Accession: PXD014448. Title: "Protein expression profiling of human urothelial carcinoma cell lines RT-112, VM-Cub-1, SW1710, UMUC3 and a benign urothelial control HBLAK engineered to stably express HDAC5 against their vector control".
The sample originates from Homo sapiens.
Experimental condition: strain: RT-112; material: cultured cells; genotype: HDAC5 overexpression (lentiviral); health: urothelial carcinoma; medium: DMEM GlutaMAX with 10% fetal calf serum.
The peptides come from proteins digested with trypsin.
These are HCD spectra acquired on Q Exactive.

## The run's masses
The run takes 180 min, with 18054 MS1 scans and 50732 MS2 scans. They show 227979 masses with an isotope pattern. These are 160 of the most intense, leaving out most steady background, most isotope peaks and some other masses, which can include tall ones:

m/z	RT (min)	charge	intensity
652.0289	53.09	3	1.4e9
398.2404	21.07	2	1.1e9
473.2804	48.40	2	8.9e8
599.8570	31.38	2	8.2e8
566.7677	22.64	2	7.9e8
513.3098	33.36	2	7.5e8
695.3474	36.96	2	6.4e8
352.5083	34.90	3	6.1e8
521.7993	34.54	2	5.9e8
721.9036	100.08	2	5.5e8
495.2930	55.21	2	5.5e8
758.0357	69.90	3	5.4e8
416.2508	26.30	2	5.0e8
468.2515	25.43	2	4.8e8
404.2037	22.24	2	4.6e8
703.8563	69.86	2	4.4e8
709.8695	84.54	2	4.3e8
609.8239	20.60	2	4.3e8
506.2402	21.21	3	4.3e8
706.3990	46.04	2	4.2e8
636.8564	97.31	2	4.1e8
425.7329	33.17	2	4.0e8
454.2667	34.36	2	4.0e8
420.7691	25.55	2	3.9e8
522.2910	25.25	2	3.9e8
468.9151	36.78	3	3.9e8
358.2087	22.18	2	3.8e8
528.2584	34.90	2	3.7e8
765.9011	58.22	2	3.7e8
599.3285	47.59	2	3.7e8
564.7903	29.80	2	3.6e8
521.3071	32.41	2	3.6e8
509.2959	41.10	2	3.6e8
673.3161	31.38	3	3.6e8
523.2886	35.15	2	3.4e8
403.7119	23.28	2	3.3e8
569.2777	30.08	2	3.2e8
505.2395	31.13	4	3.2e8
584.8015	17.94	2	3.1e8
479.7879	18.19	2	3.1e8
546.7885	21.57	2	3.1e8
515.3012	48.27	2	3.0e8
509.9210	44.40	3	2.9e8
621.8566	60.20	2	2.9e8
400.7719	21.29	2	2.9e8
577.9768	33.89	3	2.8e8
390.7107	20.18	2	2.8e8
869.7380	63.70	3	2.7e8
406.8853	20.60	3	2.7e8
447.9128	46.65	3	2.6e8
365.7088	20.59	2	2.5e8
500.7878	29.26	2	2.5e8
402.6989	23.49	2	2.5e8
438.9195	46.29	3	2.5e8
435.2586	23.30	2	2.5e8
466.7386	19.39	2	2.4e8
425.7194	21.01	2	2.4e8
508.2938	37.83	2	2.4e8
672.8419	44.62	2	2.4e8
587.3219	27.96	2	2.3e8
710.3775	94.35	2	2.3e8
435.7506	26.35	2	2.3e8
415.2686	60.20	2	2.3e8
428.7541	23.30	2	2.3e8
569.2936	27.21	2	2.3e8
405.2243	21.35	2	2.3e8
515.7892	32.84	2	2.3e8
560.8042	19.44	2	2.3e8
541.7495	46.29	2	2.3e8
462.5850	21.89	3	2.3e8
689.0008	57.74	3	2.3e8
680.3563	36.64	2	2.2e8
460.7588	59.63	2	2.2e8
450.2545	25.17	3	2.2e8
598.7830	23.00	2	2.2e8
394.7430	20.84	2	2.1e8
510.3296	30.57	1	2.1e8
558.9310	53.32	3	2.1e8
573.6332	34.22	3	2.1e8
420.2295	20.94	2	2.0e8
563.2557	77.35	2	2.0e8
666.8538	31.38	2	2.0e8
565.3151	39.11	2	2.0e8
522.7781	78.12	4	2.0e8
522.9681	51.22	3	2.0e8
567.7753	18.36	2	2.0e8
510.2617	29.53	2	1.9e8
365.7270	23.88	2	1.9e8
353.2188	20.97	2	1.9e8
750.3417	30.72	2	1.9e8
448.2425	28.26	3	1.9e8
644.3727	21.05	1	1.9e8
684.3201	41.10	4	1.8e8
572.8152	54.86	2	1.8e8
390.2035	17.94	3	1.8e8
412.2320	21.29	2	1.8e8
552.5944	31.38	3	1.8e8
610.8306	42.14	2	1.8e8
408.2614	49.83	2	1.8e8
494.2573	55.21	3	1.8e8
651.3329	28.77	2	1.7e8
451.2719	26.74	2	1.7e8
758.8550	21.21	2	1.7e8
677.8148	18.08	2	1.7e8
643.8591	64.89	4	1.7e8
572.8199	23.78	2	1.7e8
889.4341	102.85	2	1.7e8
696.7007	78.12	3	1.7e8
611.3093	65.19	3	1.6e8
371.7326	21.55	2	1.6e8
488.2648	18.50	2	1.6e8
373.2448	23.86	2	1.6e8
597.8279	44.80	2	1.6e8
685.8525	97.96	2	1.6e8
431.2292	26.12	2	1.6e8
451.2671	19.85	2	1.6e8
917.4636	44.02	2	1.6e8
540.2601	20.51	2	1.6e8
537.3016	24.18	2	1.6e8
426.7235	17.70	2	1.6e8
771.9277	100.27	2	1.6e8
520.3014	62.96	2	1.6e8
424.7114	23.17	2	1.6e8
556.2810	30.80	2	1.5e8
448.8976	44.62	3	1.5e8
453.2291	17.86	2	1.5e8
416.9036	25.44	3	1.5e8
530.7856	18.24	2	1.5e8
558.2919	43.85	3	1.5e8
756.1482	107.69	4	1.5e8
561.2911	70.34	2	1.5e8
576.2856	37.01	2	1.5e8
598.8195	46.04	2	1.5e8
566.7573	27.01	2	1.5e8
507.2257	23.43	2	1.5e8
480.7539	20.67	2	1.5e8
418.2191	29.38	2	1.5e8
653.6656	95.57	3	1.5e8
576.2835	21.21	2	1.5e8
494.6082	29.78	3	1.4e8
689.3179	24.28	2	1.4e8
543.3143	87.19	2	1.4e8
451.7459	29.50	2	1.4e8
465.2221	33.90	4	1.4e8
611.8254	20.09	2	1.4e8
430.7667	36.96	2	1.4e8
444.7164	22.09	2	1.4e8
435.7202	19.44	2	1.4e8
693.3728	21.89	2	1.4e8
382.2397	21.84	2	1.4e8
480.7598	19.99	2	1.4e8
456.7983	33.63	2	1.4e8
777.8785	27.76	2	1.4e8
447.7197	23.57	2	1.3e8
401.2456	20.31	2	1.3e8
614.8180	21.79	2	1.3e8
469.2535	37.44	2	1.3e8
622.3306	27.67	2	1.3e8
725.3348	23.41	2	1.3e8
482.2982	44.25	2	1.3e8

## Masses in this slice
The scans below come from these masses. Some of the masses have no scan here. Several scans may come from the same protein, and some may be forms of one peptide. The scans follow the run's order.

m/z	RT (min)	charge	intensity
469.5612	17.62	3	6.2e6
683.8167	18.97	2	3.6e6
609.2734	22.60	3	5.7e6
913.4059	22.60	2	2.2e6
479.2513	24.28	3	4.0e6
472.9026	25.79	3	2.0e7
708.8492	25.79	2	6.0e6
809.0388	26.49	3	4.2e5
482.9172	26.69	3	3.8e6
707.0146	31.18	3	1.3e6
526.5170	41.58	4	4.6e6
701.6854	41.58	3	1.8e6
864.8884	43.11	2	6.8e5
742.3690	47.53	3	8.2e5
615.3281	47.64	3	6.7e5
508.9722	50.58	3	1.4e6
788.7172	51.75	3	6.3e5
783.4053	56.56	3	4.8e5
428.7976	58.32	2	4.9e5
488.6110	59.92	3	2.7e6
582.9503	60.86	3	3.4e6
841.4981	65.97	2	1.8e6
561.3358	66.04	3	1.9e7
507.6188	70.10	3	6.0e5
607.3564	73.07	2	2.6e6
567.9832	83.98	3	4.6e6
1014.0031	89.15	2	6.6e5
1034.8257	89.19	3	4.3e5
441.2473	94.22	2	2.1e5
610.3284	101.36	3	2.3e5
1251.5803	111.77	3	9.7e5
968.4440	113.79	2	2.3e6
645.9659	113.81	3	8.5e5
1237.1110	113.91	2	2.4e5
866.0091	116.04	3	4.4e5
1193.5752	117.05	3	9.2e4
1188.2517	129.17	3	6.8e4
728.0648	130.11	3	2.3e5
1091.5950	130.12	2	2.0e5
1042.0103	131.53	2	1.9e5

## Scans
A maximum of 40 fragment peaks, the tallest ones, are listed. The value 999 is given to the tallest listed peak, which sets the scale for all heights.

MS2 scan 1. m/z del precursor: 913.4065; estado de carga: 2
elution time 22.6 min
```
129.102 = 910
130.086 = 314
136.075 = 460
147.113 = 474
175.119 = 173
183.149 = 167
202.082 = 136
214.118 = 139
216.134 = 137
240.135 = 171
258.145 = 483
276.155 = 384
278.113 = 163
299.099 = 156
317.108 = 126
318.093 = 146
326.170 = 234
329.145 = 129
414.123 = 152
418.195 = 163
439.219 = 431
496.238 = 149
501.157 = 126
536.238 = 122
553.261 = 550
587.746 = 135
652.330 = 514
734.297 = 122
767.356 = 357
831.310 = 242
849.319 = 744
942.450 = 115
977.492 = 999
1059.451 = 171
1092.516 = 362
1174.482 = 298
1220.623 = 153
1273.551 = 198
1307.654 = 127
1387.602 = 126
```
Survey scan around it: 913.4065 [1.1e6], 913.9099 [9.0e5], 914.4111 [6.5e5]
Putative peptide: GGSDDSSKDPIDVNYEK
P(correct): 0.99
Could also be: none found
From: Poly [ADP-ribose] polymerase 1 (PARP1, P09874)
Fragment assignments: y1-H2O (129.102), y1-NH3 (130.086), Imm-Y (136.075), y1 (147.113), b3 (202.082), internal-VN (214.118), internal-SK (216.134), y2-H2O (258.145), y2 (276.155), internal-NY (278.113), b4-H2O (299.099), b4 (317.108), internal-SDD (318.093), internal-DPI (326.170), internal-DVN (329.145), b5-H2O (414.123), internal-DSSK (418.195), y3 (439.219), b6-H2O (501.157), y4-NH3 (536.238), y4 (553.261), b12++ (587.746), y5 (652.330), b8 (734.297), y6 (767.356), b9-H2O (831.310), b9 (849.319), y8 (977.492), b11 (1059.451), y9 (1092.516), b12 (1174.482), y10 (1220.623), b13 (1273.551), y11 (1307.654), b14 (1387.602)

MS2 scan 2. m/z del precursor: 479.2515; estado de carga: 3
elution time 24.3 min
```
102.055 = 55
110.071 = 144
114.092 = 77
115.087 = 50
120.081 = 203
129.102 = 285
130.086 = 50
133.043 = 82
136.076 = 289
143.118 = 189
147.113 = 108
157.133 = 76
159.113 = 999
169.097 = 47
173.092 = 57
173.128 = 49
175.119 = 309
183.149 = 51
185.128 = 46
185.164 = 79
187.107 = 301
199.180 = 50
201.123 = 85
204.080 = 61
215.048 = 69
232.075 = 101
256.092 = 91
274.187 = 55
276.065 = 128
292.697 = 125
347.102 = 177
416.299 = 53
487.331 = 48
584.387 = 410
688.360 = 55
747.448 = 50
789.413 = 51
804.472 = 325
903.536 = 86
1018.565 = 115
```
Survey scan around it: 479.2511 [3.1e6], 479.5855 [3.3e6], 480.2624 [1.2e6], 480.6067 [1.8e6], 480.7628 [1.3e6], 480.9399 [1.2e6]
Putative peptide: SVAC(+57.02)DVGYPALKR
P(correct): 0.99
Could also be: none found
From: Integrin alpha-2 (ITGA2, P17301)
Fragment assignments: Imm-C(cam) (133.043), Imm-Y (136.076), internal-AL-CO (157.133), a2 (159.113), b2-H2O (169.097), y1 (175.119), internal-AL (185.128), b2 (187.107), internal-AC(+57.02)-CO (204.080), internal-AC(+57.02) (232.075), internal-C(+57.02)D (276.065), y5++ (292.697), internal-AC(+57.02)D (347.102), y3 (416.299), y4 (487.331), y5 (584.387), y6 (747.448), y7 (804.472), y8 (903.536), y9 (1018.565)

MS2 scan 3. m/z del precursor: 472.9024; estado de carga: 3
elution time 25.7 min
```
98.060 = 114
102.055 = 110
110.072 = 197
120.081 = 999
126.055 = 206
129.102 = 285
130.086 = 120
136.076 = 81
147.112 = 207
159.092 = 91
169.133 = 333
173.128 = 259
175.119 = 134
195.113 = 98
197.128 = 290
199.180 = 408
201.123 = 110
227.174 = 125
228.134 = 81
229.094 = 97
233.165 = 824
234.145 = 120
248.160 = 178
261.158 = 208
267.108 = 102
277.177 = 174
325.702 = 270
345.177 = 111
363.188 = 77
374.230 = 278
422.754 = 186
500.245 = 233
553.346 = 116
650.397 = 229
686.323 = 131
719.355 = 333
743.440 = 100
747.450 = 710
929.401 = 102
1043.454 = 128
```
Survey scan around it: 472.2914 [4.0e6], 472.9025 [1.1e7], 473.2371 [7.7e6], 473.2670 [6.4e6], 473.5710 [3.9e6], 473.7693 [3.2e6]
Putative peptide: IFINNEWHESK
P(correct): 0.99
Could also be: none found
From: Retinaldehyde dehydrogenase 3 (ALDH1A3, P47895)
Fragment assignments: Imm-E (102.055), Imm-H (110.072), Imm-F (120.081), y1-H2O (129.102), y1-NH3 (130.086), y1 (147.112), Imm-W (159.092), a2 (233.165), y2 (234.145), b2 (261.158), y3-H2O (345.177), y3 (363.188), y4 (500.245), y5 (686.323), y7 (929.401), y8 (1043.454)

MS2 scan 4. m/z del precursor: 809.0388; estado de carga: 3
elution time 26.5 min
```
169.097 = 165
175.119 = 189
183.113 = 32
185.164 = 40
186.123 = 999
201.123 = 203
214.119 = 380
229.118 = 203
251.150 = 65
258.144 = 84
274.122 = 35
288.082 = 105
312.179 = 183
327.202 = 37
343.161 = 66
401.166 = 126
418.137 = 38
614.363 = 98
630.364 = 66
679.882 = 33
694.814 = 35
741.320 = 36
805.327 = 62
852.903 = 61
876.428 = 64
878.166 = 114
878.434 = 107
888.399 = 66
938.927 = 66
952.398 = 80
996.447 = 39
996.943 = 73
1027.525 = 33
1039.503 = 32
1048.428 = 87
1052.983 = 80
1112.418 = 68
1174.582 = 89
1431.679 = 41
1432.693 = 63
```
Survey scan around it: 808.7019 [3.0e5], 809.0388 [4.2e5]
Putative peptide: unidentified

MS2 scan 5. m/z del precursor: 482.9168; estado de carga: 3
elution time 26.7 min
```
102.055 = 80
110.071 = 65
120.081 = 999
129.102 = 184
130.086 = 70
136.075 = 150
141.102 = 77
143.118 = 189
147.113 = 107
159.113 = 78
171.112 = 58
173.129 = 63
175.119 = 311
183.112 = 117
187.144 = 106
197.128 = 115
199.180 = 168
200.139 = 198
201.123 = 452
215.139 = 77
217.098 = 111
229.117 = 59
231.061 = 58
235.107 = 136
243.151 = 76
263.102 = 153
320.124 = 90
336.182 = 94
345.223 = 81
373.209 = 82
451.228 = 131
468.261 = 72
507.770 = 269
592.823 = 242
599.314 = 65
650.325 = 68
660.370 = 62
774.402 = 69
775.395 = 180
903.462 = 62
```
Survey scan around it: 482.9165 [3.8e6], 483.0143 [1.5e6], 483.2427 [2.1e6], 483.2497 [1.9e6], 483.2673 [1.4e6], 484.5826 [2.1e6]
Putative peptide: FDGILTEGEGPRR
P(correct): 0.99
Could also be: none found
From: ERO1-like protein alpha (ERO1A, Q96HE7)
Fragment assignments: Imm-E (102.055), Imm-F (120.081), internal-GI-CO (143.118), internal-GI (171.112), y1 (175.119), internal-LT-CO (187.144), internal-LT-H2O (197.128), internal-LT (215.139), a2 (235.107), y4++ (243.151), b2 (263.102), b3 (320.124), y6++ (336.182), y8++ (451.228), y9++ (507.770), y11++ (592.823)

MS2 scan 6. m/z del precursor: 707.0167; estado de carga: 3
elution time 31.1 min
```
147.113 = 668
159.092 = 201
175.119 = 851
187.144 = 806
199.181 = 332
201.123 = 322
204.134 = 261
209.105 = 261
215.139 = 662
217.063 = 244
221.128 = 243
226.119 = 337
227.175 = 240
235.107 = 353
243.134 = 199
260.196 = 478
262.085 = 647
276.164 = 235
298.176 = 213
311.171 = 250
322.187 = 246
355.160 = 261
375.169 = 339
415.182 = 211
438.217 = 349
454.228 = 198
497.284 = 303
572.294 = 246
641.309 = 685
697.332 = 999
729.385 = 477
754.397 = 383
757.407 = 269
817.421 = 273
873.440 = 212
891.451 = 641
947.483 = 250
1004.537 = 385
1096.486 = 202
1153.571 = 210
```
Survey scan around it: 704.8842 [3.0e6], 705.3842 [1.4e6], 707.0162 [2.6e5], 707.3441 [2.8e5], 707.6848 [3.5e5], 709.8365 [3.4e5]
Putative peptide: M(+15.99)NLASEPQEVLHIGSAHNR
P(correct): 0.90
Could also be: none found
From: PDZ and LIM domain protein 1 (PDLIM1, O00151)
Fragment assignments: y1 (175.119), b2 (262.085), b3-CH4SO (311.171), internal-EPQ (355.160), b3 (375.169), internal-PQEV (454.228), y6 (641.309), y13++ (729.385), y7 (754.397), y8-H2O (873.440), y8 (891.451), y9 (1004.537)

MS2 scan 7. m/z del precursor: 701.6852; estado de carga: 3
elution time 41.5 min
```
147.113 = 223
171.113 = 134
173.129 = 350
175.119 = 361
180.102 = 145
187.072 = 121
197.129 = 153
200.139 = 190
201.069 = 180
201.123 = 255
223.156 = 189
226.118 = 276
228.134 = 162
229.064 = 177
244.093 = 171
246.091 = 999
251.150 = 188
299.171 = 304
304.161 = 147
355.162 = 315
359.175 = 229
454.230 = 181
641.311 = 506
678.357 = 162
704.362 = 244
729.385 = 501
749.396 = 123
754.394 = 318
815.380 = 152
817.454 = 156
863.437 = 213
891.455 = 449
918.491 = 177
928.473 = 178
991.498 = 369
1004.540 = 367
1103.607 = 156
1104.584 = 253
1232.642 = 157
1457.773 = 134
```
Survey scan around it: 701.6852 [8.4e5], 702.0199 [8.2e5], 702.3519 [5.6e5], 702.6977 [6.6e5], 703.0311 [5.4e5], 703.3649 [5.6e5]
Compared with scan 6, this peptide measures about 15.99 Da lighter. The peaks in common include scan 6's y1, y6, y7, y8, y9 and y13++. Moved by the same mass: scan 6's b2 to 246.091, b3 to 359.175.
Putative peptide: MNLASEPQEVLHIGSAHNR
P(correct): 0.99
Could also be: none found
From: PDZ and LIM domain protein 1 (PDLIM1, O00151)
Fragment assignments: y1 (175.119), internal-NL-CO (200.139), internal-LH-CO (223.156), internal-PQ (226.118), internal-NL (228.134), b2-NH3 (229.064), b2 (246.091), internal-LH (251.150), internal-EPQ (355.162), b3 (359.175), internal-PQEV (454.230), y6 (641.311), y13++ (729.385), y7 (754.394), y8 (891.455), y9 (1004.540), y10 (1103.607), y11 (1232.642), y13 (1457.773)
Likely interfering peptide: VAQIQNAGLGEFR/2 at m/z 701.88, with b2 (171.113), b3 (299.171), y6 (678.357), y7 (749.396), y8 (863.437), y9 (991.498), y10 (1104.584)

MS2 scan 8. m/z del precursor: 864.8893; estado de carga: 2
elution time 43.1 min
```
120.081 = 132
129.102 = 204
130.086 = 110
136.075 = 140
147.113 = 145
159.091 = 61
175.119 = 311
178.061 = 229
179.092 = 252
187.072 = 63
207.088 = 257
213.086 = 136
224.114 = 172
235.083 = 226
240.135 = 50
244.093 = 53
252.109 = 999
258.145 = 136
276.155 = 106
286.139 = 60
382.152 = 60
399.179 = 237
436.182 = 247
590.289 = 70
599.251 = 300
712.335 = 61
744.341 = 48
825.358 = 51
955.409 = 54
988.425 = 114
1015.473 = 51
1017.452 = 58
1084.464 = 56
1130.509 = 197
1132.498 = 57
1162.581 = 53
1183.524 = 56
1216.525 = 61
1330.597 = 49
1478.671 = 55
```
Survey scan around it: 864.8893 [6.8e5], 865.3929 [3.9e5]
Putative peptide: (+57.02)-GHFFVEDQIYC(+57.02)EK
P(correct): 0.55
Could also be: GH(+57.02)FFVEDQIYC(+57.02)EK (0.15)
From: PDZ and LIM domain protein 1 (PDLIM1, O00151), if the peptide is right
Fragment assignments, taking the likeliest candidate: Imm-F (120.081), y1-H2O (129.102), y1-NH3 (130.086), Imm-Y (136.075), y1 (147.113), a2 (224.114), internal-DQ (244.093), b2 (252.109), y2-H2O (258.145), y2 (276.155), b3 (399.179), y3 (436.182), y4 (599.251), y5 (712.335), y7 (955.409), b8 (1017.452), y8 (1084.464), b9 (1130.509), y9 (1183.524), y10 (1330.597)

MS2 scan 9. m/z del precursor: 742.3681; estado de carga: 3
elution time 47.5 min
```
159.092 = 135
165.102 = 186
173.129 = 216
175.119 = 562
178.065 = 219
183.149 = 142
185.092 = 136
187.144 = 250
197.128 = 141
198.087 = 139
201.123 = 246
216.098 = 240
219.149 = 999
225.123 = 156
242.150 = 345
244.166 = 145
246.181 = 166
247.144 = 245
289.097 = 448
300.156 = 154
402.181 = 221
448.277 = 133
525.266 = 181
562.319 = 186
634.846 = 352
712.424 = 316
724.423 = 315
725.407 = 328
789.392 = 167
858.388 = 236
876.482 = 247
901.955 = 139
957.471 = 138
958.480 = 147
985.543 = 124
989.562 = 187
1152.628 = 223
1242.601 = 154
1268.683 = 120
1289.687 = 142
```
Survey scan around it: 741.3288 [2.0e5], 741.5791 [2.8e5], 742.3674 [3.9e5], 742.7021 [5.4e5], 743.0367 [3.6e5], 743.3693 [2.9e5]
Putative peptide: VFC(+57.02)QIC(+57.02)QHYLTNVNTTVK
P(correct): 0.99
Could also be: none found
From: Cohesin subunit SA-2 (STAG2, Q8N3U4)
Fragment assignments: a2 (219.149), y2 (246.181), b2 (247.144), internal-C(+57.02)QI (402.181), y4 (448.277), y5 (562.319), y13++ (789.392), y8 (876.482), y9 (989.562), y10 (1152.628), y11 (1289.687)

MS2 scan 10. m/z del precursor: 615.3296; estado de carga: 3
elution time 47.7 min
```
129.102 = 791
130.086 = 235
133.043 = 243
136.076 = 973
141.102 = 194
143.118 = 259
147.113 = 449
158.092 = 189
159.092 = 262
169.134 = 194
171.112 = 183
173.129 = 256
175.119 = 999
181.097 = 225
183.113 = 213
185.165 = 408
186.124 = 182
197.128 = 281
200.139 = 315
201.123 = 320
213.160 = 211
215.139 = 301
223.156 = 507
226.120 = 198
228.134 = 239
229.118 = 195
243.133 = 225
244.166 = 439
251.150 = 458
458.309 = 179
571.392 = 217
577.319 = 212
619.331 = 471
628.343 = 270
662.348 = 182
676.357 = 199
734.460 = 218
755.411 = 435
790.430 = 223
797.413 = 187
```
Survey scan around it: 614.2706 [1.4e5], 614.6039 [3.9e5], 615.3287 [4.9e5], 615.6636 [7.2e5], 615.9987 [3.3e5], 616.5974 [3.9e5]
Putative peptide: HLEINPDH(+57.02)SIIETLR
P(correct): 0.35
Could also be: DLQREIVESGRGTASPK selected as M+1 (0.30)
From: Heat shock protein HSP 90-alpha (HSP90AA1, P07900), if the peptide is right
Fragment assignments, taking the likeliest candidate: y1-NH3 (158.092), y1 (175.119), y3-H2O++ (186.124), a2 (223.156), b2 (251.150), y10++ (619.331), y11++ (676.357), y13++ (797.413)

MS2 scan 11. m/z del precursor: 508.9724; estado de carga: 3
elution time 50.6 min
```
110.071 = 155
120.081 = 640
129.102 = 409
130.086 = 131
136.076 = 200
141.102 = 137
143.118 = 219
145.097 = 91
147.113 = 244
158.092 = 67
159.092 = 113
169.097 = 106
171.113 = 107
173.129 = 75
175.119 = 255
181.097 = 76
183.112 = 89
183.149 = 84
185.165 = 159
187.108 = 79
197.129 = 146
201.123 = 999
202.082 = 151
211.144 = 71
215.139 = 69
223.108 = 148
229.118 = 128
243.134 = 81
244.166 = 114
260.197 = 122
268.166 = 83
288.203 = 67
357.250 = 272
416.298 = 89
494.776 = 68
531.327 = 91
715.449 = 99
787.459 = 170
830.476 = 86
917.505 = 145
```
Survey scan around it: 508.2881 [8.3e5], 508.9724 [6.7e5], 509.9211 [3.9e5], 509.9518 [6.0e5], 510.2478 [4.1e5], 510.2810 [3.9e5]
Putative peptide: TKAENIPAVVIEIK
P(correct): 0.60
Could also be: DRKPKYIHNLLK (0.05)
From: Proton-coupled zinc antiporter SLC30A1 (SLC30A1, Q9Y6M5), if the peptide is right
Fragment assignments, taking the likeliest candidate: y1-H2O (129.102), y1-NH3 (130.086), y1 (147.113), y2 (260.197)

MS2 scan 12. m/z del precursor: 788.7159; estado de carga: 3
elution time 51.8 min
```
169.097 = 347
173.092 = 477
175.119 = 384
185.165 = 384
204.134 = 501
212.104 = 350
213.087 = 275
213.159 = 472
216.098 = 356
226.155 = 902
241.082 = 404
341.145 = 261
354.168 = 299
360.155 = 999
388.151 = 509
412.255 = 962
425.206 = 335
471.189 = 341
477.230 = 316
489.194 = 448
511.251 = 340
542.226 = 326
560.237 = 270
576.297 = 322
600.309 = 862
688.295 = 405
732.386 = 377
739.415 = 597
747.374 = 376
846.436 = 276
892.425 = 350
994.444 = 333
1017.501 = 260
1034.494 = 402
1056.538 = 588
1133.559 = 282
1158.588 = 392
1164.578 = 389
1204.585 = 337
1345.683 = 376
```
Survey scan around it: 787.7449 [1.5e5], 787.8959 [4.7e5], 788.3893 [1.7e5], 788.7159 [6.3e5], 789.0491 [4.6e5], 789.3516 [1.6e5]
Putative peptide: no peptide assigned

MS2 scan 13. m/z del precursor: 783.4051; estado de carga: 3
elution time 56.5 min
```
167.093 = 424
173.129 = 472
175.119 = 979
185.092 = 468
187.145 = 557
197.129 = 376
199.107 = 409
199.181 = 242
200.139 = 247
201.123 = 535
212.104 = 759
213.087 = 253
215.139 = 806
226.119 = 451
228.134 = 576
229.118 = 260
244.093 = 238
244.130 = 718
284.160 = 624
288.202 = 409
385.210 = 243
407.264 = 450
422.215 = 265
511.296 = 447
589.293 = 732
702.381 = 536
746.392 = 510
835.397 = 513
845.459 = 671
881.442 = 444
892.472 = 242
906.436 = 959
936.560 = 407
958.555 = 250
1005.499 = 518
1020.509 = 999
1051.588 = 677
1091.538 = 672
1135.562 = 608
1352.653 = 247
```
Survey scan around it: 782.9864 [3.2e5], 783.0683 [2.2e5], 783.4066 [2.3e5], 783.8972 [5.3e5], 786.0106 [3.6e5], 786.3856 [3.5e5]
Putative peptide: (+57.02)-VAGHPNIVINNAAGNFISPTER
P(correct): 0.30
Could also be: VAGH(+57.02)PNIVINNAAGNFISPTER (0.05)
From: 2,4-dienoyl-CoA reductase [(3E)-enoyl-CoA-producing], mitochondrial (DECR1, Q16698), if the peptide is right
Fragment assignments, taking the likeliest candidate: y1 (175.119), a2 (200.139), b2 (228.134), b4 (422.215), y5 (589.293), y6 (702.381), b7 (746.392), b8 (845.459), b9 (958.555), y9 (1020.509), y10 (1091.538)

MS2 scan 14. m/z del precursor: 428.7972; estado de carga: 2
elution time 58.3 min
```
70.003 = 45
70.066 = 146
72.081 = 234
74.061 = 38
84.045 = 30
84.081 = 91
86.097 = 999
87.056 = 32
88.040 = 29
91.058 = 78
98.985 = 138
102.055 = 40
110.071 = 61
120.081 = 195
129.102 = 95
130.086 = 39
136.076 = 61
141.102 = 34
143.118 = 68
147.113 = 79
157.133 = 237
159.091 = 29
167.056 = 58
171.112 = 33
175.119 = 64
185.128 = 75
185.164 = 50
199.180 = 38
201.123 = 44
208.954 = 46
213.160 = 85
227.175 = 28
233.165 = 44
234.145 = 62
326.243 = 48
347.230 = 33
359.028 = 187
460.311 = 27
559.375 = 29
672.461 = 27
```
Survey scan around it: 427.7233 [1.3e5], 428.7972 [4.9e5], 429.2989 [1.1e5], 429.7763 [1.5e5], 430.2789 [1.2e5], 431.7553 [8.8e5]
Putative peptide: AILVLLSK
P(correct): 0.99
Could also be: none found
From: MHC class II regulatory factor RFX1 (RFX1, P22670)
Fragment assignments: Imm-V (72.081), Imm-K-NH3 (84.081), Imm-L/I (86.097), y1-H2O (129.102), y1-NH3 (130.086), y1 (147.113), a2 (157.133), b2 (185.128), internal-LV-CO (185.164), internal-IL-CO (199.180), internal-LS (201.123), internal-LV (213.160), internal-IL (227.175), y2 (234.145), internal-ILV (326.243), y3 (347.230), y4 (460.311), y5 (559.375), y6 (672.461)

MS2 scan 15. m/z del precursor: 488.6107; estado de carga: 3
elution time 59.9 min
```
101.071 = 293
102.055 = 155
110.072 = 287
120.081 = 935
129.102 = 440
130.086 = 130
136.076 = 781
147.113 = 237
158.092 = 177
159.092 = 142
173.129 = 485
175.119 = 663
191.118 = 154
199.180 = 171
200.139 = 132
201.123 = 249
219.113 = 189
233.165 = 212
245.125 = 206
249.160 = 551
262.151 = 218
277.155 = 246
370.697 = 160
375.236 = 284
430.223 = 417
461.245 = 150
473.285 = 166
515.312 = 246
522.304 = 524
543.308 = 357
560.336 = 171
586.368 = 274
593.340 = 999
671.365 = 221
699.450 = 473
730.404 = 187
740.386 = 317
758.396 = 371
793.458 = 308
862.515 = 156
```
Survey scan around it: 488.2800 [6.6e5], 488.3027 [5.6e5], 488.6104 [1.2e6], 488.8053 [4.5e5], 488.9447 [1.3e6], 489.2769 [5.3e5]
Putative peptide: RLC(+57.02)LQSIAFISR
P(correct): 0.99
Could also be: none found
From: Transmembrane protein 33 (TMEM33, P57088)
Fragment assignments: Imm-Q (101.071), Imm-F (120.081), y1-NH3 (158.092), internal-SI-CO (173.129), y1 (175.119), internal-AF-CO (191.118), internal-SI (201.123), internal-AF (219.113), y2-NH3 (245.125), y2 (262.151), b6-H2O++ (370.697), y3 (375.236), b3 (430.223), a4 (515.312), y4 (522.304), b4 (543.308), y5 (593.340), b5 (671.365), a6 (730.404), b6-H2O (740.386), b6 (758.396), y7 (793.458)

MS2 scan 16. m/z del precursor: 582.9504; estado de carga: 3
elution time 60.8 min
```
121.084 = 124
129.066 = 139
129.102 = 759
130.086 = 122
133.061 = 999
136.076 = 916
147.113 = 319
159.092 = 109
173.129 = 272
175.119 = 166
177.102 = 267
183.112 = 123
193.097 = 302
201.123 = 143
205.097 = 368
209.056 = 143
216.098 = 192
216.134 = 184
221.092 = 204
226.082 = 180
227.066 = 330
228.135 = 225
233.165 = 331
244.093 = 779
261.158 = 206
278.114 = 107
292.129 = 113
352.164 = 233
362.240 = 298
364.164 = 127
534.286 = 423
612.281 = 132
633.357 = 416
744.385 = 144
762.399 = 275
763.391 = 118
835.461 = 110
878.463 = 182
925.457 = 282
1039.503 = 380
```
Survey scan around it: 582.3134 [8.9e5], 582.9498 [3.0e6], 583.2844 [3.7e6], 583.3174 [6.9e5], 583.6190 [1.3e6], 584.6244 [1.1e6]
Putative peptide: DQFGFINYEVGDSKK
P(correct): 0.99
Could also be: none found
From: Cold shock domain-containing protein E1 (CSDE1, O75534)
Fragment assignments: y1-H2O (129.102), y1-NH3 (130.086), Imm-Y (136.076), y1 (147.113), internal-FG-CO (177.102), internal-FG (205.097), a2 (216.098), internal-SK (216.134), b2-H2O (226.082), b2-NH3 (227.066), internal-IN (228.135), internal-FI-CO (233.165), b2 (244.093), internal-FI (261.158), internal-NY (278.114), internal-FGF (352.164), y3 (362.240), y5 (534.286), y6 (633.357), y7-H2O (744.385), y7 (762.399), y8 (925.457), y9 (1039.503)

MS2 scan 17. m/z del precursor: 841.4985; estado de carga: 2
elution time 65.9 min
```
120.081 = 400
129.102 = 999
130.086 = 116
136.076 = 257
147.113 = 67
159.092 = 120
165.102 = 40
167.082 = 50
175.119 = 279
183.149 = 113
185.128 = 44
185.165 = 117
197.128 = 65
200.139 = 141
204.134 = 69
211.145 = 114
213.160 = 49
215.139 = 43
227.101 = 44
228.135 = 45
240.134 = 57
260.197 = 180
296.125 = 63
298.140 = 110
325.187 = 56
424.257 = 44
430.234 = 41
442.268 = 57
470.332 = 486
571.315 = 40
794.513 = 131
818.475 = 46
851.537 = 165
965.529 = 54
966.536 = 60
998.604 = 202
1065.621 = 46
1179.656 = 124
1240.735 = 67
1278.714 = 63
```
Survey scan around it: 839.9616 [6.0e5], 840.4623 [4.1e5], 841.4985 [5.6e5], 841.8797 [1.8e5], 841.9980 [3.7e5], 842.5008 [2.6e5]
Putative peptide: IAKEEIFGPVQPILK
P(correct): 0.99
Could also be: none found
From: Retinaldehyde dehydrogenase 3 (ALDH1A3, P47895)
Fragment assignments: Imm-F (120.081), y1-H2O (129.102), y1-NH3 (130.086), y1 (147.113), b2 (185.128), y2 (260.197), internal-PVQ (325.187), b4-H2O (424.257), b4 (442.268), y4 (470.332), b5 (571.315), y7 (794.513), y8 (851.537), y9 (998.604), y11 (1240.735)

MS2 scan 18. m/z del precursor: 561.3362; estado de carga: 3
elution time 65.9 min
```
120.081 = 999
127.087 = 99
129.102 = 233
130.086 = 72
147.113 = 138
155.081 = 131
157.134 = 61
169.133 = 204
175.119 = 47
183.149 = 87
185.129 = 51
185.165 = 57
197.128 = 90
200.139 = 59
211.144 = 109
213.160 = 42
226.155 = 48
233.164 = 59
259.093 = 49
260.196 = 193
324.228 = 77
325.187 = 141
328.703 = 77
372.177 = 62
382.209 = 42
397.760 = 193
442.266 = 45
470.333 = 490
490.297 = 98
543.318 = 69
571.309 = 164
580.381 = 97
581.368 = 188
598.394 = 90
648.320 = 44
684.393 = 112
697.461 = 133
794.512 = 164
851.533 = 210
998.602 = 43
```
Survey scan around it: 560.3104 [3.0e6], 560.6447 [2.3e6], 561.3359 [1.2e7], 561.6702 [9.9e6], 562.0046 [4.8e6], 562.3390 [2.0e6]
Same neutral mass as scan 17, at another charge and at about the same time. Shared peaks include scan 17's b4, b5, y1, y2, y4, y7, y8 and y9.
Putative peptide: IAKEEIFGPVQPILK
P(correct): 0.99
Could also be: none found
From: Retinaldehyde dehydrogenase 3 (ALDH1A3, P47895)
Fragment assignments: Imm-F (120.081), internal-GP-CO (127.087), y1-H2O (129.102), y1-NH3 (130.086), y1 (147.113), internal-GP (155.081), a2 (157.134), internal-PV-CO (169.133), internal-PI-CO (183.149), b2 (185.129), internal-PV (197.128), internal-AK (200.139), internal-PI (211.144), internal-EE (259.093), y2 (260.196), internal-PIL (324.228), internal-PVQ (325.187), internal-EEI (372.177), internal-GPVQ (382.209), y7++ (397.760), b4 (442.266), y4 (470.333), b5 (571.309), y5-NH3 (581.368), y5 (598.394), b6 (684.393), y6 (697.461), y7 (794.512), y8 (851.533), y9 (998.602)

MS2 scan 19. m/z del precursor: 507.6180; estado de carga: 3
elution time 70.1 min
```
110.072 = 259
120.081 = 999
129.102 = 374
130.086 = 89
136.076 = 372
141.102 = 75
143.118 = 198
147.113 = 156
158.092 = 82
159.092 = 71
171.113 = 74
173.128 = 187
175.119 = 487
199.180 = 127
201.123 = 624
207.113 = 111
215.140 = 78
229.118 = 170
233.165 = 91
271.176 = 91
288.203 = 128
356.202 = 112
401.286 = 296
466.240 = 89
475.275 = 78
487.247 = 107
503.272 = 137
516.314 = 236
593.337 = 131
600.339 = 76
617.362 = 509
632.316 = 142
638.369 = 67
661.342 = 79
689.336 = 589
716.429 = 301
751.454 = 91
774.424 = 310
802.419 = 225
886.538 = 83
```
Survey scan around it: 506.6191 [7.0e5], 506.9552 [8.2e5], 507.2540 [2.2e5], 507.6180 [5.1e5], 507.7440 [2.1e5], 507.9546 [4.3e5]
Putative peptide: (+57.02)-RLC(+57.02)LQSIAFISR
P(correct): 0.35
Could also be: none found
From: Transmembrane protein 33 (TMEM33, P57088), if the peptide is right
Fragment assignments: Imm-F (120.081), y1-NH3 (158.092), y1 (175.119), b3 (487.247), y5 (593.337), b4 (600.339)

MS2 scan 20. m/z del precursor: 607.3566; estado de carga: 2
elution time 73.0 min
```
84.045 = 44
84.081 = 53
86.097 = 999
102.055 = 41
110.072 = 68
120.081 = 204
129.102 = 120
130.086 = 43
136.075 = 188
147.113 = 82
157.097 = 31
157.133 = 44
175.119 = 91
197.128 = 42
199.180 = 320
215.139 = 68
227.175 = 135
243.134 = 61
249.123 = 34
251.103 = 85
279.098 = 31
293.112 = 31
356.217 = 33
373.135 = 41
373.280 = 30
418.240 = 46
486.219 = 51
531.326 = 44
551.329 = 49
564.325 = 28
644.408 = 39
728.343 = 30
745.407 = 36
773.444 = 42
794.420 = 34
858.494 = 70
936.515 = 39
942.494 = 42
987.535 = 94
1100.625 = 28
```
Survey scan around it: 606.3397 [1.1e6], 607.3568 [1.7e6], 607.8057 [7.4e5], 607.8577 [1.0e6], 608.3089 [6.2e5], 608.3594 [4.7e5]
Putative peptide: ILELDQELIK
P(correct): 0.99
Could also be: none found
From: DNA repair protein RAD50 (RAD50, Q92878)
Fragment assignments: Imm-E-H2O (84.045), Imm-K-NH3 (84.081), Imm-L/I (86.097), Imm-E (102.055), y1-H2O (129.102), y1-NH3 (130.086), y1 (147.113), a2 (199.180), internal-LE-CO (215.139), b2 (227.175), internal-LE (243.134), b3 (356.217), internal-DQE (373.135), y3 (373.280), internal-ELDQ (486.219), y6 (745.407), y7 (858.494), y8 (987.535), y9 (1100.625)

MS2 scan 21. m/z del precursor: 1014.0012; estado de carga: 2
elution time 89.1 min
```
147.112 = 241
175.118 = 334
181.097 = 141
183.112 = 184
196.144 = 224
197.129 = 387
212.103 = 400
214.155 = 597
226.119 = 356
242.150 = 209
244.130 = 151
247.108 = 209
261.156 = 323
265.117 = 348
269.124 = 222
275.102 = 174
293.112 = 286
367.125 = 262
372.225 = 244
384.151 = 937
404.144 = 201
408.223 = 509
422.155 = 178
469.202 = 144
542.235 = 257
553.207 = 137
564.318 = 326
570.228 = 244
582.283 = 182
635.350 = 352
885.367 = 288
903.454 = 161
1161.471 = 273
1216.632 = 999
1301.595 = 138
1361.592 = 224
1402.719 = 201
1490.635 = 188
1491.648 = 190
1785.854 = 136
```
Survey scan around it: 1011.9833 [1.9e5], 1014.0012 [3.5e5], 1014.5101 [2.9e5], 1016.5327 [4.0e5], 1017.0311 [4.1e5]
Putative peptide: QLPNGDWPQENIAGVFNK
P(correct): 0.90
Could also be: none found
From: Lanosterol synthase (LSS, P48449)
Fragment assignments: y1 (147.112), a2 (214.155), b2 (242.150), y2-NH3 (244.130), y2 (261.156), internal-PNG (269.124), internal-PNGD (384.151), y3 (408.223), internal-PQEN (469.202), y5 (564.318), internal-PNGDW (570.228), y6 (635.350), y11 (1216.632), y12 (1402.719), y16 (1785.854)

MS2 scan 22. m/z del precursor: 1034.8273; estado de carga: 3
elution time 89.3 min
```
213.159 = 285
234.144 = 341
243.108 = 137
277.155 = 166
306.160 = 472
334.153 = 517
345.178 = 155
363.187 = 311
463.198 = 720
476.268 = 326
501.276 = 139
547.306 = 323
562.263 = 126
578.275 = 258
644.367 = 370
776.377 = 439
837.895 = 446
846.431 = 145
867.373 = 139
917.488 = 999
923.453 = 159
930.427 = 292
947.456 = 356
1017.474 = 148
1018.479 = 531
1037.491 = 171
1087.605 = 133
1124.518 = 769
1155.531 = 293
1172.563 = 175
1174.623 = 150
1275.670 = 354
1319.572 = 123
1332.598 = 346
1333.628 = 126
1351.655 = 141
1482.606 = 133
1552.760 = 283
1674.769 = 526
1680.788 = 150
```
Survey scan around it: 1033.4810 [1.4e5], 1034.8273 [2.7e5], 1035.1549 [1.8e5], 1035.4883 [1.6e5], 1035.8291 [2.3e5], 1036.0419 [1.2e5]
Putative peptide: VITNQYNNPAGLYSSENISNFNN(+0.98)ALESK
P(correct): 0.55
Could also be: VITNQYNNPAGLYSSENISNFN(+0.98)NALESK (0.35)
From: PDZ and LIM domain protein 1 (PDLIM1, O00151)
Fragment assignments, taking the likeliest candidate: b2 (213.159), y2 (234.144), y3-H2O (345.178), y3 (363.187), y4 (476.268), y5 (547.306), y7 (776.377), y8 (923.453), b8-NH3 (930.427), b8 (947.456), y9 (1037.491), y10 (1124.518), b11-NH3 (1155.531), b11 (1172.563), y12-H2O (1333.628), y12 (1351.655)

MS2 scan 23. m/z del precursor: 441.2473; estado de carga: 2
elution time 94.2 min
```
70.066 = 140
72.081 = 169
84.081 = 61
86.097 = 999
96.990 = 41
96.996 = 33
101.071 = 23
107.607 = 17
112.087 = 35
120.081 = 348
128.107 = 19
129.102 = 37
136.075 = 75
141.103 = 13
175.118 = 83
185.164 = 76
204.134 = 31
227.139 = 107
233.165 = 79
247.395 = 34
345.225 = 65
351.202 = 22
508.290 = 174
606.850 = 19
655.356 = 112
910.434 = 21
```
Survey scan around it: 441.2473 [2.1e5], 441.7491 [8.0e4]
Putative peptide: (+42.01)-ALFYVAR
P(correct): 0.99
Could also be: none found
From: ATP-dependent RNA helicase DDX51 (DDX51, Q8N8A6)
Fragment assignments: Imm-V (72.081), Imm-L/I (86.097), Imm-R-NH3 (112.087), Imm-F (120.081), Imm-Y (136.075), y1 (175.118), b2 (227.139), y3 (345.225), y4 (508.290), y5 (655.356)

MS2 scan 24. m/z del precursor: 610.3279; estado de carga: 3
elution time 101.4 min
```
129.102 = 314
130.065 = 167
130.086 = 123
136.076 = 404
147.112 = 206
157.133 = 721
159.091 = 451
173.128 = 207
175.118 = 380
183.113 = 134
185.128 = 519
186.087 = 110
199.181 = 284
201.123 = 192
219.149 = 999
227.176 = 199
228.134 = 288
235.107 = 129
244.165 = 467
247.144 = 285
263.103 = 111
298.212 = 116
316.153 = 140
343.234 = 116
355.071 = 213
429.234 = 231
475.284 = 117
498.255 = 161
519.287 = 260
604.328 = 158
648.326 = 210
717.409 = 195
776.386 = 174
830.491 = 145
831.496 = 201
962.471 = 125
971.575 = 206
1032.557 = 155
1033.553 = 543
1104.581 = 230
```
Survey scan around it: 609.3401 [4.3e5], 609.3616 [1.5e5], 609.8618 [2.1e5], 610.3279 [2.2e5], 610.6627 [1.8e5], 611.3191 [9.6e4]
Putative peptide: ALLLAQWAWQEGSVTR
P(correct): 0.90
Could also be: none found
From: Transducin beta-like protein 3 (TBL3, Q12788)
Fragment assignments: a2 (157.133), Imm-W (159.091), y1 (175.118), b2 (185.128), b3 (298.212), y6-NH3++ (316.153), y5 (519.287), p-H2O+++ (604.328), y6 (648.326), y7 (776.386), y8 (962.471)

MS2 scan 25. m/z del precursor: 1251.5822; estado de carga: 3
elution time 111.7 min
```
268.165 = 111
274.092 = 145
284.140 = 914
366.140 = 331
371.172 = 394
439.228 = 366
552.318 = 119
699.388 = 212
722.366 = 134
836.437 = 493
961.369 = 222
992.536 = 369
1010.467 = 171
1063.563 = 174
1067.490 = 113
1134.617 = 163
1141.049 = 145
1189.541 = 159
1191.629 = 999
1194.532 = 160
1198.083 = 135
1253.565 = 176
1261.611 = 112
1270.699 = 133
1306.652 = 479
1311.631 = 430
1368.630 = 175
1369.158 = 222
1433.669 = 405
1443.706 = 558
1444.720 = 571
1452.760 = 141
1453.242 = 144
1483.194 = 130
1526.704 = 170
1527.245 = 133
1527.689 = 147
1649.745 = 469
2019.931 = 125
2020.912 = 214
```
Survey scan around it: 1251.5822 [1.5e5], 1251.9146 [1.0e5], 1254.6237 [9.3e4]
Putative peptide: GLPWSC(+57.02)SVEDVQN(+0.98)FLSDC(+57.02)TIHDGAAGVHFIYTR
P(correct): 0.50
Could also be: GLPWSC(+57.02)SVEDVQ(+0.98)NFLSDC(+57.02)TIHDGAAGVHFIYTR (0.10)
From: Heterogeneous nuclear ribonucleoprotein F (HNRNPF, P52597), if the peptide is right
Fragment assignments, taking the likeliest candidate: b3 (268.165), internal-PW (284.140), internal-PWS (371.172), y3 (439.228), y4 (552.318), y5 (699.388), y13++ (722.366), y6 (836.437), y8 (992.536), y18++ (1010.467), y9 (1063.563), y10 (1134.617), y21-NH3++ (1189.541), y11 (1191.629), y21++ (1198.083), y22-NH3++ (1253.565), y12 (1306.652), y23++ (1311.631), y24++ (1369.158), y25++ (1433.669), y13 (1443.706), y13 isotope (1444.720), y26++ (1483.194), y27++ (1526.704), b28++ (1527.689), y18 (2019.931)

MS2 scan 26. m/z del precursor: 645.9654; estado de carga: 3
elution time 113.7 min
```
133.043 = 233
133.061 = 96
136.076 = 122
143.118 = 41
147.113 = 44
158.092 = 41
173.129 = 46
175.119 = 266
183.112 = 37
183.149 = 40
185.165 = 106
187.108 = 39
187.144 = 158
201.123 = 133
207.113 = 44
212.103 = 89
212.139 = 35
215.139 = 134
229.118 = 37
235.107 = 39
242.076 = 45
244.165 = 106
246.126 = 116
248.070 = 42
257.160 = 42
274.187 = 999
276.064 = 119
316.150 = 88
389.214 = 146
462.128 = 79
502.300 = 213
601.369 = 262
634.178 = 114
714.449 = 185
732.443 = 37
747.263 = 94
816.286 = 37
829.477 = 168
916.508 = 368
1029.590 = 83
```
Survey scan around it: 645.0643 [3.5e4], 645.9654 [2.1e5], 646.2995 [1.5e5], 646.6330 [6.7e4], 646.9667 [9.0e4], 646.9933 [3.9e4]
Putative peptide: DC(+57.02)GEDGLC(+57.02)ISDLVLDVR
P(correct): 0.99
Could also be: none found
From: Integrin alpha-2 (ITGA2, P17301)
Fragment assignments: Imm-C(cam) (133.043), y1-NH3 (158.092), internal-IS-CO (173.129), y1 (175.119), internal-IS-H2O (183.112), internal-IS (201.123), internal-DL (229.118), a2 (248.070), y2-NH3 (257.160), y2 (274.187), b2 (276.064), internal-ISD (316.150), y3 (389.214), b4 (462.128), y4 (502.300), y5 (601.369), b6 (634.178), y6 (714.449), b7 (747.263), y7 (829.477), y8 (916.508), y9 (1029.590)

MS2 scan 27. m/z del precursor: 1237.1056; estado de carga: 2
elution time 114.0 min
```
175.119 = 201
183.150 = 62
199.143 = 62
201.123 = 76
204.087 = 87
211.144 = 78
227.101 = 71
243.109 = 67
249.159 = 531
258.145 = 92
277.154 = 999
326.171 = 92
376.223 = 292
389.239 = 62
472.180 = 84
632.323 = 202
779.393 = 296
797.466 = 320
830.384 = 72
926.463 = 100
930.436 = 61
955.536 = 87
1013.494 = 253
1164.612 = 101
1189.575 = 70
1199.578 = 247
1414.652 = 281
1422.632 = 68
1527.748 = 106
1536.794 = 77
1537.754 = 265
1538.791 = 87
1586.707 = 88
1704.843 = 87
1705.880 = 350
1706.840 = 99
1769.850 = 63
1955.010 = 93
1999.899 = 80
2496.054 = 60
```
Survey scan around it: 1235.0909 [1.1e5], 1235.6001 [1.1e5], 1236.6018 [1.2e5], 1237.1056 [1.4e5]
Putative peptide: YLVVNDNQISQWSFFNELEK
P(correct): 0.99
Could also be: none found
From: Tubulin-specific chaperone E (TBCE, Q15813)
Fragment assignments: internal-VV (199.143), internal-IS (201.123), internal-NQ (243.109), a2 (249.159), y2-H2O (258.145), b2 (277.154), b3 (376.223), y3 (389.239), internal-NDNQ (472.180), y5 (632.323), y6 (779.393), y7 (926.463), y8 (1013.494), y9 (1199.578), y11 (1414.652), y12 (1527.748), y14 (1769.850)

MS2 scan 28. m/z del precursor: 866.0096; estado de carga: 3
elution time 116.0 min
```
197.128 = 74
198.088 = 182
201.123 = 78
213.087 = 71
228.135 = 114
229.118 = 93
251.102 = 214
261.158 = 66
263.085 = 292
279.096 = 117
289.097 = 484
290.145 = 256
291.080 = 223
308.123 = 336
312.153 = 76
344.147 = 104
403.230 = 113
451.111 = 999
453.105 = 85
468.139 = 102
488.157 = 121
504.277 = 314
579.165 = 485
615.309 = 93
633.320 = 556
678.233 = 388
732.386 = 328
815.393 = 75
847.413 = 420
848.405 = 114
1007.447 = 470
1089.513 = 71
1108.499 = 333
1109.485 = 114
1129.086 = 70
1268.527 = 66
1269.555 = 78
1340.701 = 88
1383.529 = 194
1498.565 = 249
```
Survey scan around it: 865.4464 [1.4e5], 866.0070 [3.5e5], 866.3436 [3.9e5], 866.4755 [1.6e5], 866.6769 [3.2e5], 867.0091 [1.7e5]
Putative peptide: C(+39.99)FC(+57.02)QVSGYLDDC(+57.02)TC(+57.02)DVETIDR
P(correct): 0.75
Could also be: none found
From: ERO1-like protein alpha (ERO1A, Q96HE7), if the peptide is right
Fragment assignments: internal-LD-CO (201.123), internal-QV (228.135), internal-LD (229.118), a2 (263.085), internal-C(+57.02)Q (289.097), y2 (290.145), b2 (291.080), internal-SGY (308.123), internal-LDD (344.147), y3 (403.230), b3 (451.111), y4 (504.277), b4 (579.165), y5-H2O (615.309), y5 (633.320), b5 (678.233), y6 (732.386), y7 (847.413), y8 (1007.447), y9 (1108.499), y10 (1268.527), y11 (1383.529), y12 (1498.565)

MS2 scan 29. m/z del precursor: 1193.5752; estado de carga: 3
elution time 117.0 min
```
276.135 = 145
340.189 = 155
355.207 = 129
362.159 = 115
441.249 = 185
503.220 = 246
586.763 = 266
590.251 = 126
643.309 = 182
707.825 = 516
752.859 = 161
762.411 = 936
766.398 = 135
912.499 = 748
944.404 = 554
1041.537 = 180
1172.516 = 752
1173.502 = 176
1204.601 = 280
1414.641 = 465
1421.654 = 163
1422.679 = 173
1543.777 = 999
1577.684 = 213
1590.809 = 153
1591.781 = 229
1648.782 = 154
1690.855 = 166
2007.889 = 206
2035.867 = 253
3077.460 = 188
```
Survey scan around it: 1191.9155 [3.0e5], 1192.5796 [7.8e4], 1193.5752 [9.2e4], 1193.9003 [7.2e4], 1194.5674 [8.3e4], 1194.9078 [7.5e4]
Putative peptide: SRGSDSPAADVEIEYVTEEPEIYEPNFIFFK
P(correct): 0.90
Could also be: none found
From: Splicing factor 3B subunit 2 (SF3B2, Q13435)
Fragment assignments: internal-PEI (340.189), y3 (441.249), b5 (503.220), b12++ (586.763), b6 (590.251), b13++ (643.309), b14++ (707.825), y7 (912.499), b10 (944.404), y8 (1041.537), b12 (1172.516), y9 (1204.601), b14 (1414.641), y12 (1543.777)

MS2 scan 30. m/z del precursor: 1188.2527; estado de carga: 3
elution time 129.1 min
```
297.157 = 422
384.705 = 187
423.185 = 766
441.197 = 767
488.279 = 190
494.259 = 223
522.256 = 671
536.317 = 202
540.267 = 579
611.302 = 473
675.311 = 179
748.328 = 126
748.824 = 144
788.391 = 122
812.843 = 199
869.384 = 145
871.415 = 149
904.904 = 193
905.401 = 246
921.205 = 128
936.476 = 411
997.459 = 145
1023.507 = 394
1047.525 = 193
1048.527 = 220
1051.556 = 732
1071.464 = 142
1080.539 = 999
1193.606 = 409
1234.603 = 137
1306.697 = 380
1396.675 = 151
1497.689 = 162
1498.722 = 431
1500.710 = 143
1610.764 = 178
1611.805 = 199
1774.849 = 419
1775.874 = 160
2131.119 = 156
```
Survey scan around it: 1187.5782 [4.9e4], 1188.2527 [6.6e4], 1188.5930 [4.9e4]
Putative peptide: RFPFATDNDSTNEELAIAYVLIGSGLYDEAIR selected as M+2
P(correct): 0.85
Could also be: none found
From: Tetratricopeptide repeat protein 13 (TTC13, Q8NBP0)
Fragment assignments: y4 (488.279), b13++ (748.328), b13++ isotope (748.824), b14++ (812.843), b15++ (869.384), b16++ (904.904), b16++ isotope (905.401), y8 (936.476), y9 (1023.507), y10 (1080.539), y11 (1193.606), y12 (1306.697), y28-NH3++ (1498.722)

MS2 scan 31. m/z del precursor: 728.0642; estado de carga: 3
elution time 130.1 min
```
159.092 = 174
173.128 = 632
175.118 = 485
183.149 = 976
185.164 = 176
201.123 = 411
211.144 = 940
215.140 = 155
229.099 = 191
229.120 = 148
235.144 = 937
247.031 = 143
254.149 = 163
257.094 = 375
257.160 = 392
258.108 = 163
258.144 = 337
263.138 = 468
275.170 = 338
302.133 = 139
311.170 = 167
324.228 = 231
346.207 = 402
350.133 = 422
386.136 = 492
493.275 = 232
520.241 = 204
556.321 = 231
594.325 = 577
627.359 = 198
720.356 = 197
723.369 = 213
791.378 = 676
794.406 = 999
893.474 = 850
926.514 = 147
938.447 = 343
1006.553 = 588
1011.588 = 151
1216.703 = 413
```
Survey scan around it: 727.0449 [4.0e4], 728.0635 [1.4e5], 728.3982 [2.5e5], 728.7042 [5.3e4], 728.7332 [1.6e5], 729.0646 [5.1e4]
Putative peptide: VYADASLVFPLLVAETFAQK
P(correct): 0.99
Could also be: none found
From: Deoxyhypusine synthase (DHPS, P49366)
Fragment assignments: internal-SL-CO (173.128), internal-PL-CO (183.149), internal-SL (201.123), internal-PL (211.144), a2 (235.144), y2-H2O (257.160), internal-ADA (258.108), y2-NH3 (258.144), b2 (263.138), y2 (275.170), internal-AET (302.133), internal-PLL (324.228), y3 (346.207), internal-YAD (350.133), y4 (493.275), b5 (520.241), y5 (594.325), b7 (720.356), y6 (723.369), y7 (794.406), y8 (893.474), y9 (1006.553), y11 (1216.703)

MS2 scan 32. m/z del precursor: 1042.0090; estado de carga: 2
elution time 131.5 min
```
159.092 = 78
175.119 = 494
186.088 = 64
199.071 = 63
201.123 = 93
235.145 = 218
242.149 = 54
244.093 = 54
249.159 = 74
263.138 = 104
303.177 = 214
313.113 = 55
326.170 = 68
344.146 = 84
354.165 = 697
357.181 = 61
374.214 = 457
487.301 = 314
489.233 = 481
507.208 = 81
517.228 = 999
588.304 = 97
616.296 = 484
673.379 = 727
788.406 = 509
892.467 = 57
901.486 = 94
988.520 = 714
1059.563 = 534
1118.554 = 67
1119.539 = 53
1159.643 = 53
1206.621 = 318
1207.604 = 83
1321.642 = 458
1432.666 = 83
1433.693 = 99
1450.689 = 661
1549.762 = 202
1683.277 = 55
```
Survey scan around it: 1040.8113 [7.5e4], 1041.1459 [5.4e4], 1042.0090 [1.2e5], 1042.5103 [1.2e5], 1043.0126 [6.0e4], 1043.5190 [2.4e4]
Putative peptide: QELYVEDFASIDWLAQR
P(correct): 0.99
Could also be: none found
From: Lanosterol synthase (LSS, P48449)
Fragment assignments: Imm-W (159.092), y1 (175.119), internal-SI (201.123), internal-YV-CO (235.145), internal-YV (263.138), y2 (303.177), internal-VED (344.146), b3-NH3 (354.165), y3-NH3 (357.181), y3 (374.214), y4 (487.301), internal-YVED (507.208), b4-NH3 (517.228), b5-NH3 (616.296), y5 (673.379), y6 (788.406), y7 (901.486), y8 (988.520), y9 (1059.563), y10 (1206.621), y11 (1321.642), y12-H2O (1432.666), y12 (1450.689), y13 (1549.762)

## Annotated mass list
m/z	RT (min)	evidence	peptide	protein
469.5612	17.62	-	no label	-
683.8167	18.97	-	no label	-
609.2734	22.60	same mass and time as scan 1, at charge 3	GGSDDSSKDPIDVNYEK	PARP1
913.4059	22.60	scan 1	GGSDDSSKDPIDVNYEK	PARP1
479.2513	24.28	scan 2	SVAC(+57.02)DVGYPALKR	ITGA2
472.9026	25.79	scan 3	IFINNEWHESK	ALDH1A3
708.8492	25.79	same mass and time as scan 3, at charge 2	IFINNEWHESK	ALDH1A3
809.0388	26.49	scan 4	no label	-
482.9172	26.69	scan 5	FDGILTEGEGPRR	ERO1A
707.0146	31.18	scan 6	M(+15.99)NLASEPQEVLHIGSAHNR	PDLIM1
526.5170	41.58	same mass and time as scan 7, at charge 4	MNLASEPQEVLHIGSAHNR	PDLIM1
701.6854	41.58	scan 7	MNLASEPQEVLHIGSAHNR	PDLIM1
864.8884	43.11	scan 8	(+57.02)-GHFFVEDQIYC(+57.02)EK (uncertain)	PDLIM1, if the peptide is right
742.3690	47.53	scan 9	VFC(+57.02)QIC(+57.02)QHYLTNVNTTVK	STAG2
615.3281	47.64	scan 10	HLEINPDH(+57.02)SIIETLR (only a guess)	HSP90AA1, if the peptide is right
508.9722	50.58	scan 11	TKAENIPAVVIEIK (uncertain)	SLC30A1, if the peptide is right
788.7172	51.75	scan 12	no label	-
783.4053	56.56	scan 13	(+57.02)-VAGHPNIVINNAAGNFISPTER (only a guess)	DECR1, if the peptide is right
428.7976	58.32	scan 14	AILVLLSK	RFX1
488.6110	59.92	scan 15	RLC(+57.02)LQSIAFISR	TMEM33
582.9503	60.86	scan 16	DQFGFINYEVGDSKK	CSDE1
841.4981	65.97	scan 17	IAKEEIFGPVQPILK	ALDH1A3
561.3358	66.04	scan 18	IAKEEIFGPVQPILK	ALDH1A3
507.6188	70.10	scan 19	(+57.02)-RLC(+57.02)LQSIAFISR (only a guess)	TMEM33, if the peptide is right
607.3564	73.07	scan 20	ILELDQELIK	RAD50
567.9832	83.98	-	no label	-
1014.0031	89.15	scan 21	QLPNGDWPQENIAGVFNK	LSS
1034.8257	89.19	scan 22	VITNQYNNPAGLYSSENISNFNN(+0.98)ALESK (site uncertain)	PDLIM1
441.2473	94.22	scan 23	(+42.01)-ALFYVAR	DDX51
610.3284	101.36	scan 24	ALLLAQWAWQEGSVTR	TBL3
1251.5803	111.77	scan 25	GLPWSC(+57.02)SVEDVQN(+0.98)FLSDC(+57.02)TIHDGAAGVHFIYTR (uncertain)	HNRNPF, if the peptide is right
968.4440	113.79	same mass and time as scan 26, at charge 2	DC(+57.02)GEDGLC(+57.02)ISDLVLDVR	ITGA2
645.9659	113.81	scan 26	DC(+57.02)GEDGLC(+57.02)ISDLVLDVR	ITGA2
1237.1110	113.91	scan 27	YLVVNDNQISQWSFFNELEK	TBCE
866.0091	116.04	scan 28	C(+39.99)FC(+57.02)QVSGYLDDC(+57.02)TC(+57.02)DVETIDR (uncertain)	ERO1A, if the peptide is right
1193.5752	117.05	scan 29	SRGSDSPAADVEIEYVTEEPEIYEPNFIFFK	SF3B2
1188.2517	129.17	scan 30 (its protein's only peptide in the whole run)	RFPFATDNDSTNEELAIAYVLIGSGLYDEAIR selected as M+2	TTC13 (rests on one peptide)
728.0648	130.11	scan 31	VYADASLVFPLLVAETFAQK	DHPS
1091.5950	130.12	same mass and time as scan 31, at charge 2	VYADASLVFPLLVAETFAQK	DHPS
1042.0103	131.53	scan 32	QELYVEDFASIDWLAQR	LSS

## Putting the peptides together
- Scans 2 and 26: 2 peptides of Integrin alpha-2 (ITGA2, P17301). These scans cover residues 788-804 and 873-885 of its 1181 residues.
- Scans 3, 17 and 18: 2 peptides of Retinaldehyde dehydrogenase 3 (ALDH1A3, P47895). These scans cover residues 34-44 and 407-421 of its 512 residues.
- Scans 6, 7 and 22: 2 peptides of PDZ and LIM domain protein 1 (PDLIM1, O00151). These scans cover residues 104-122 and 139-166 of its 329 residues. Scan 8 may belong here too.
- Scans 21 and 32: 2 peptides of Lanosterol synthase (LSS, P48449). These scans cover residues 261-277 and 681-698 of its 732 residues.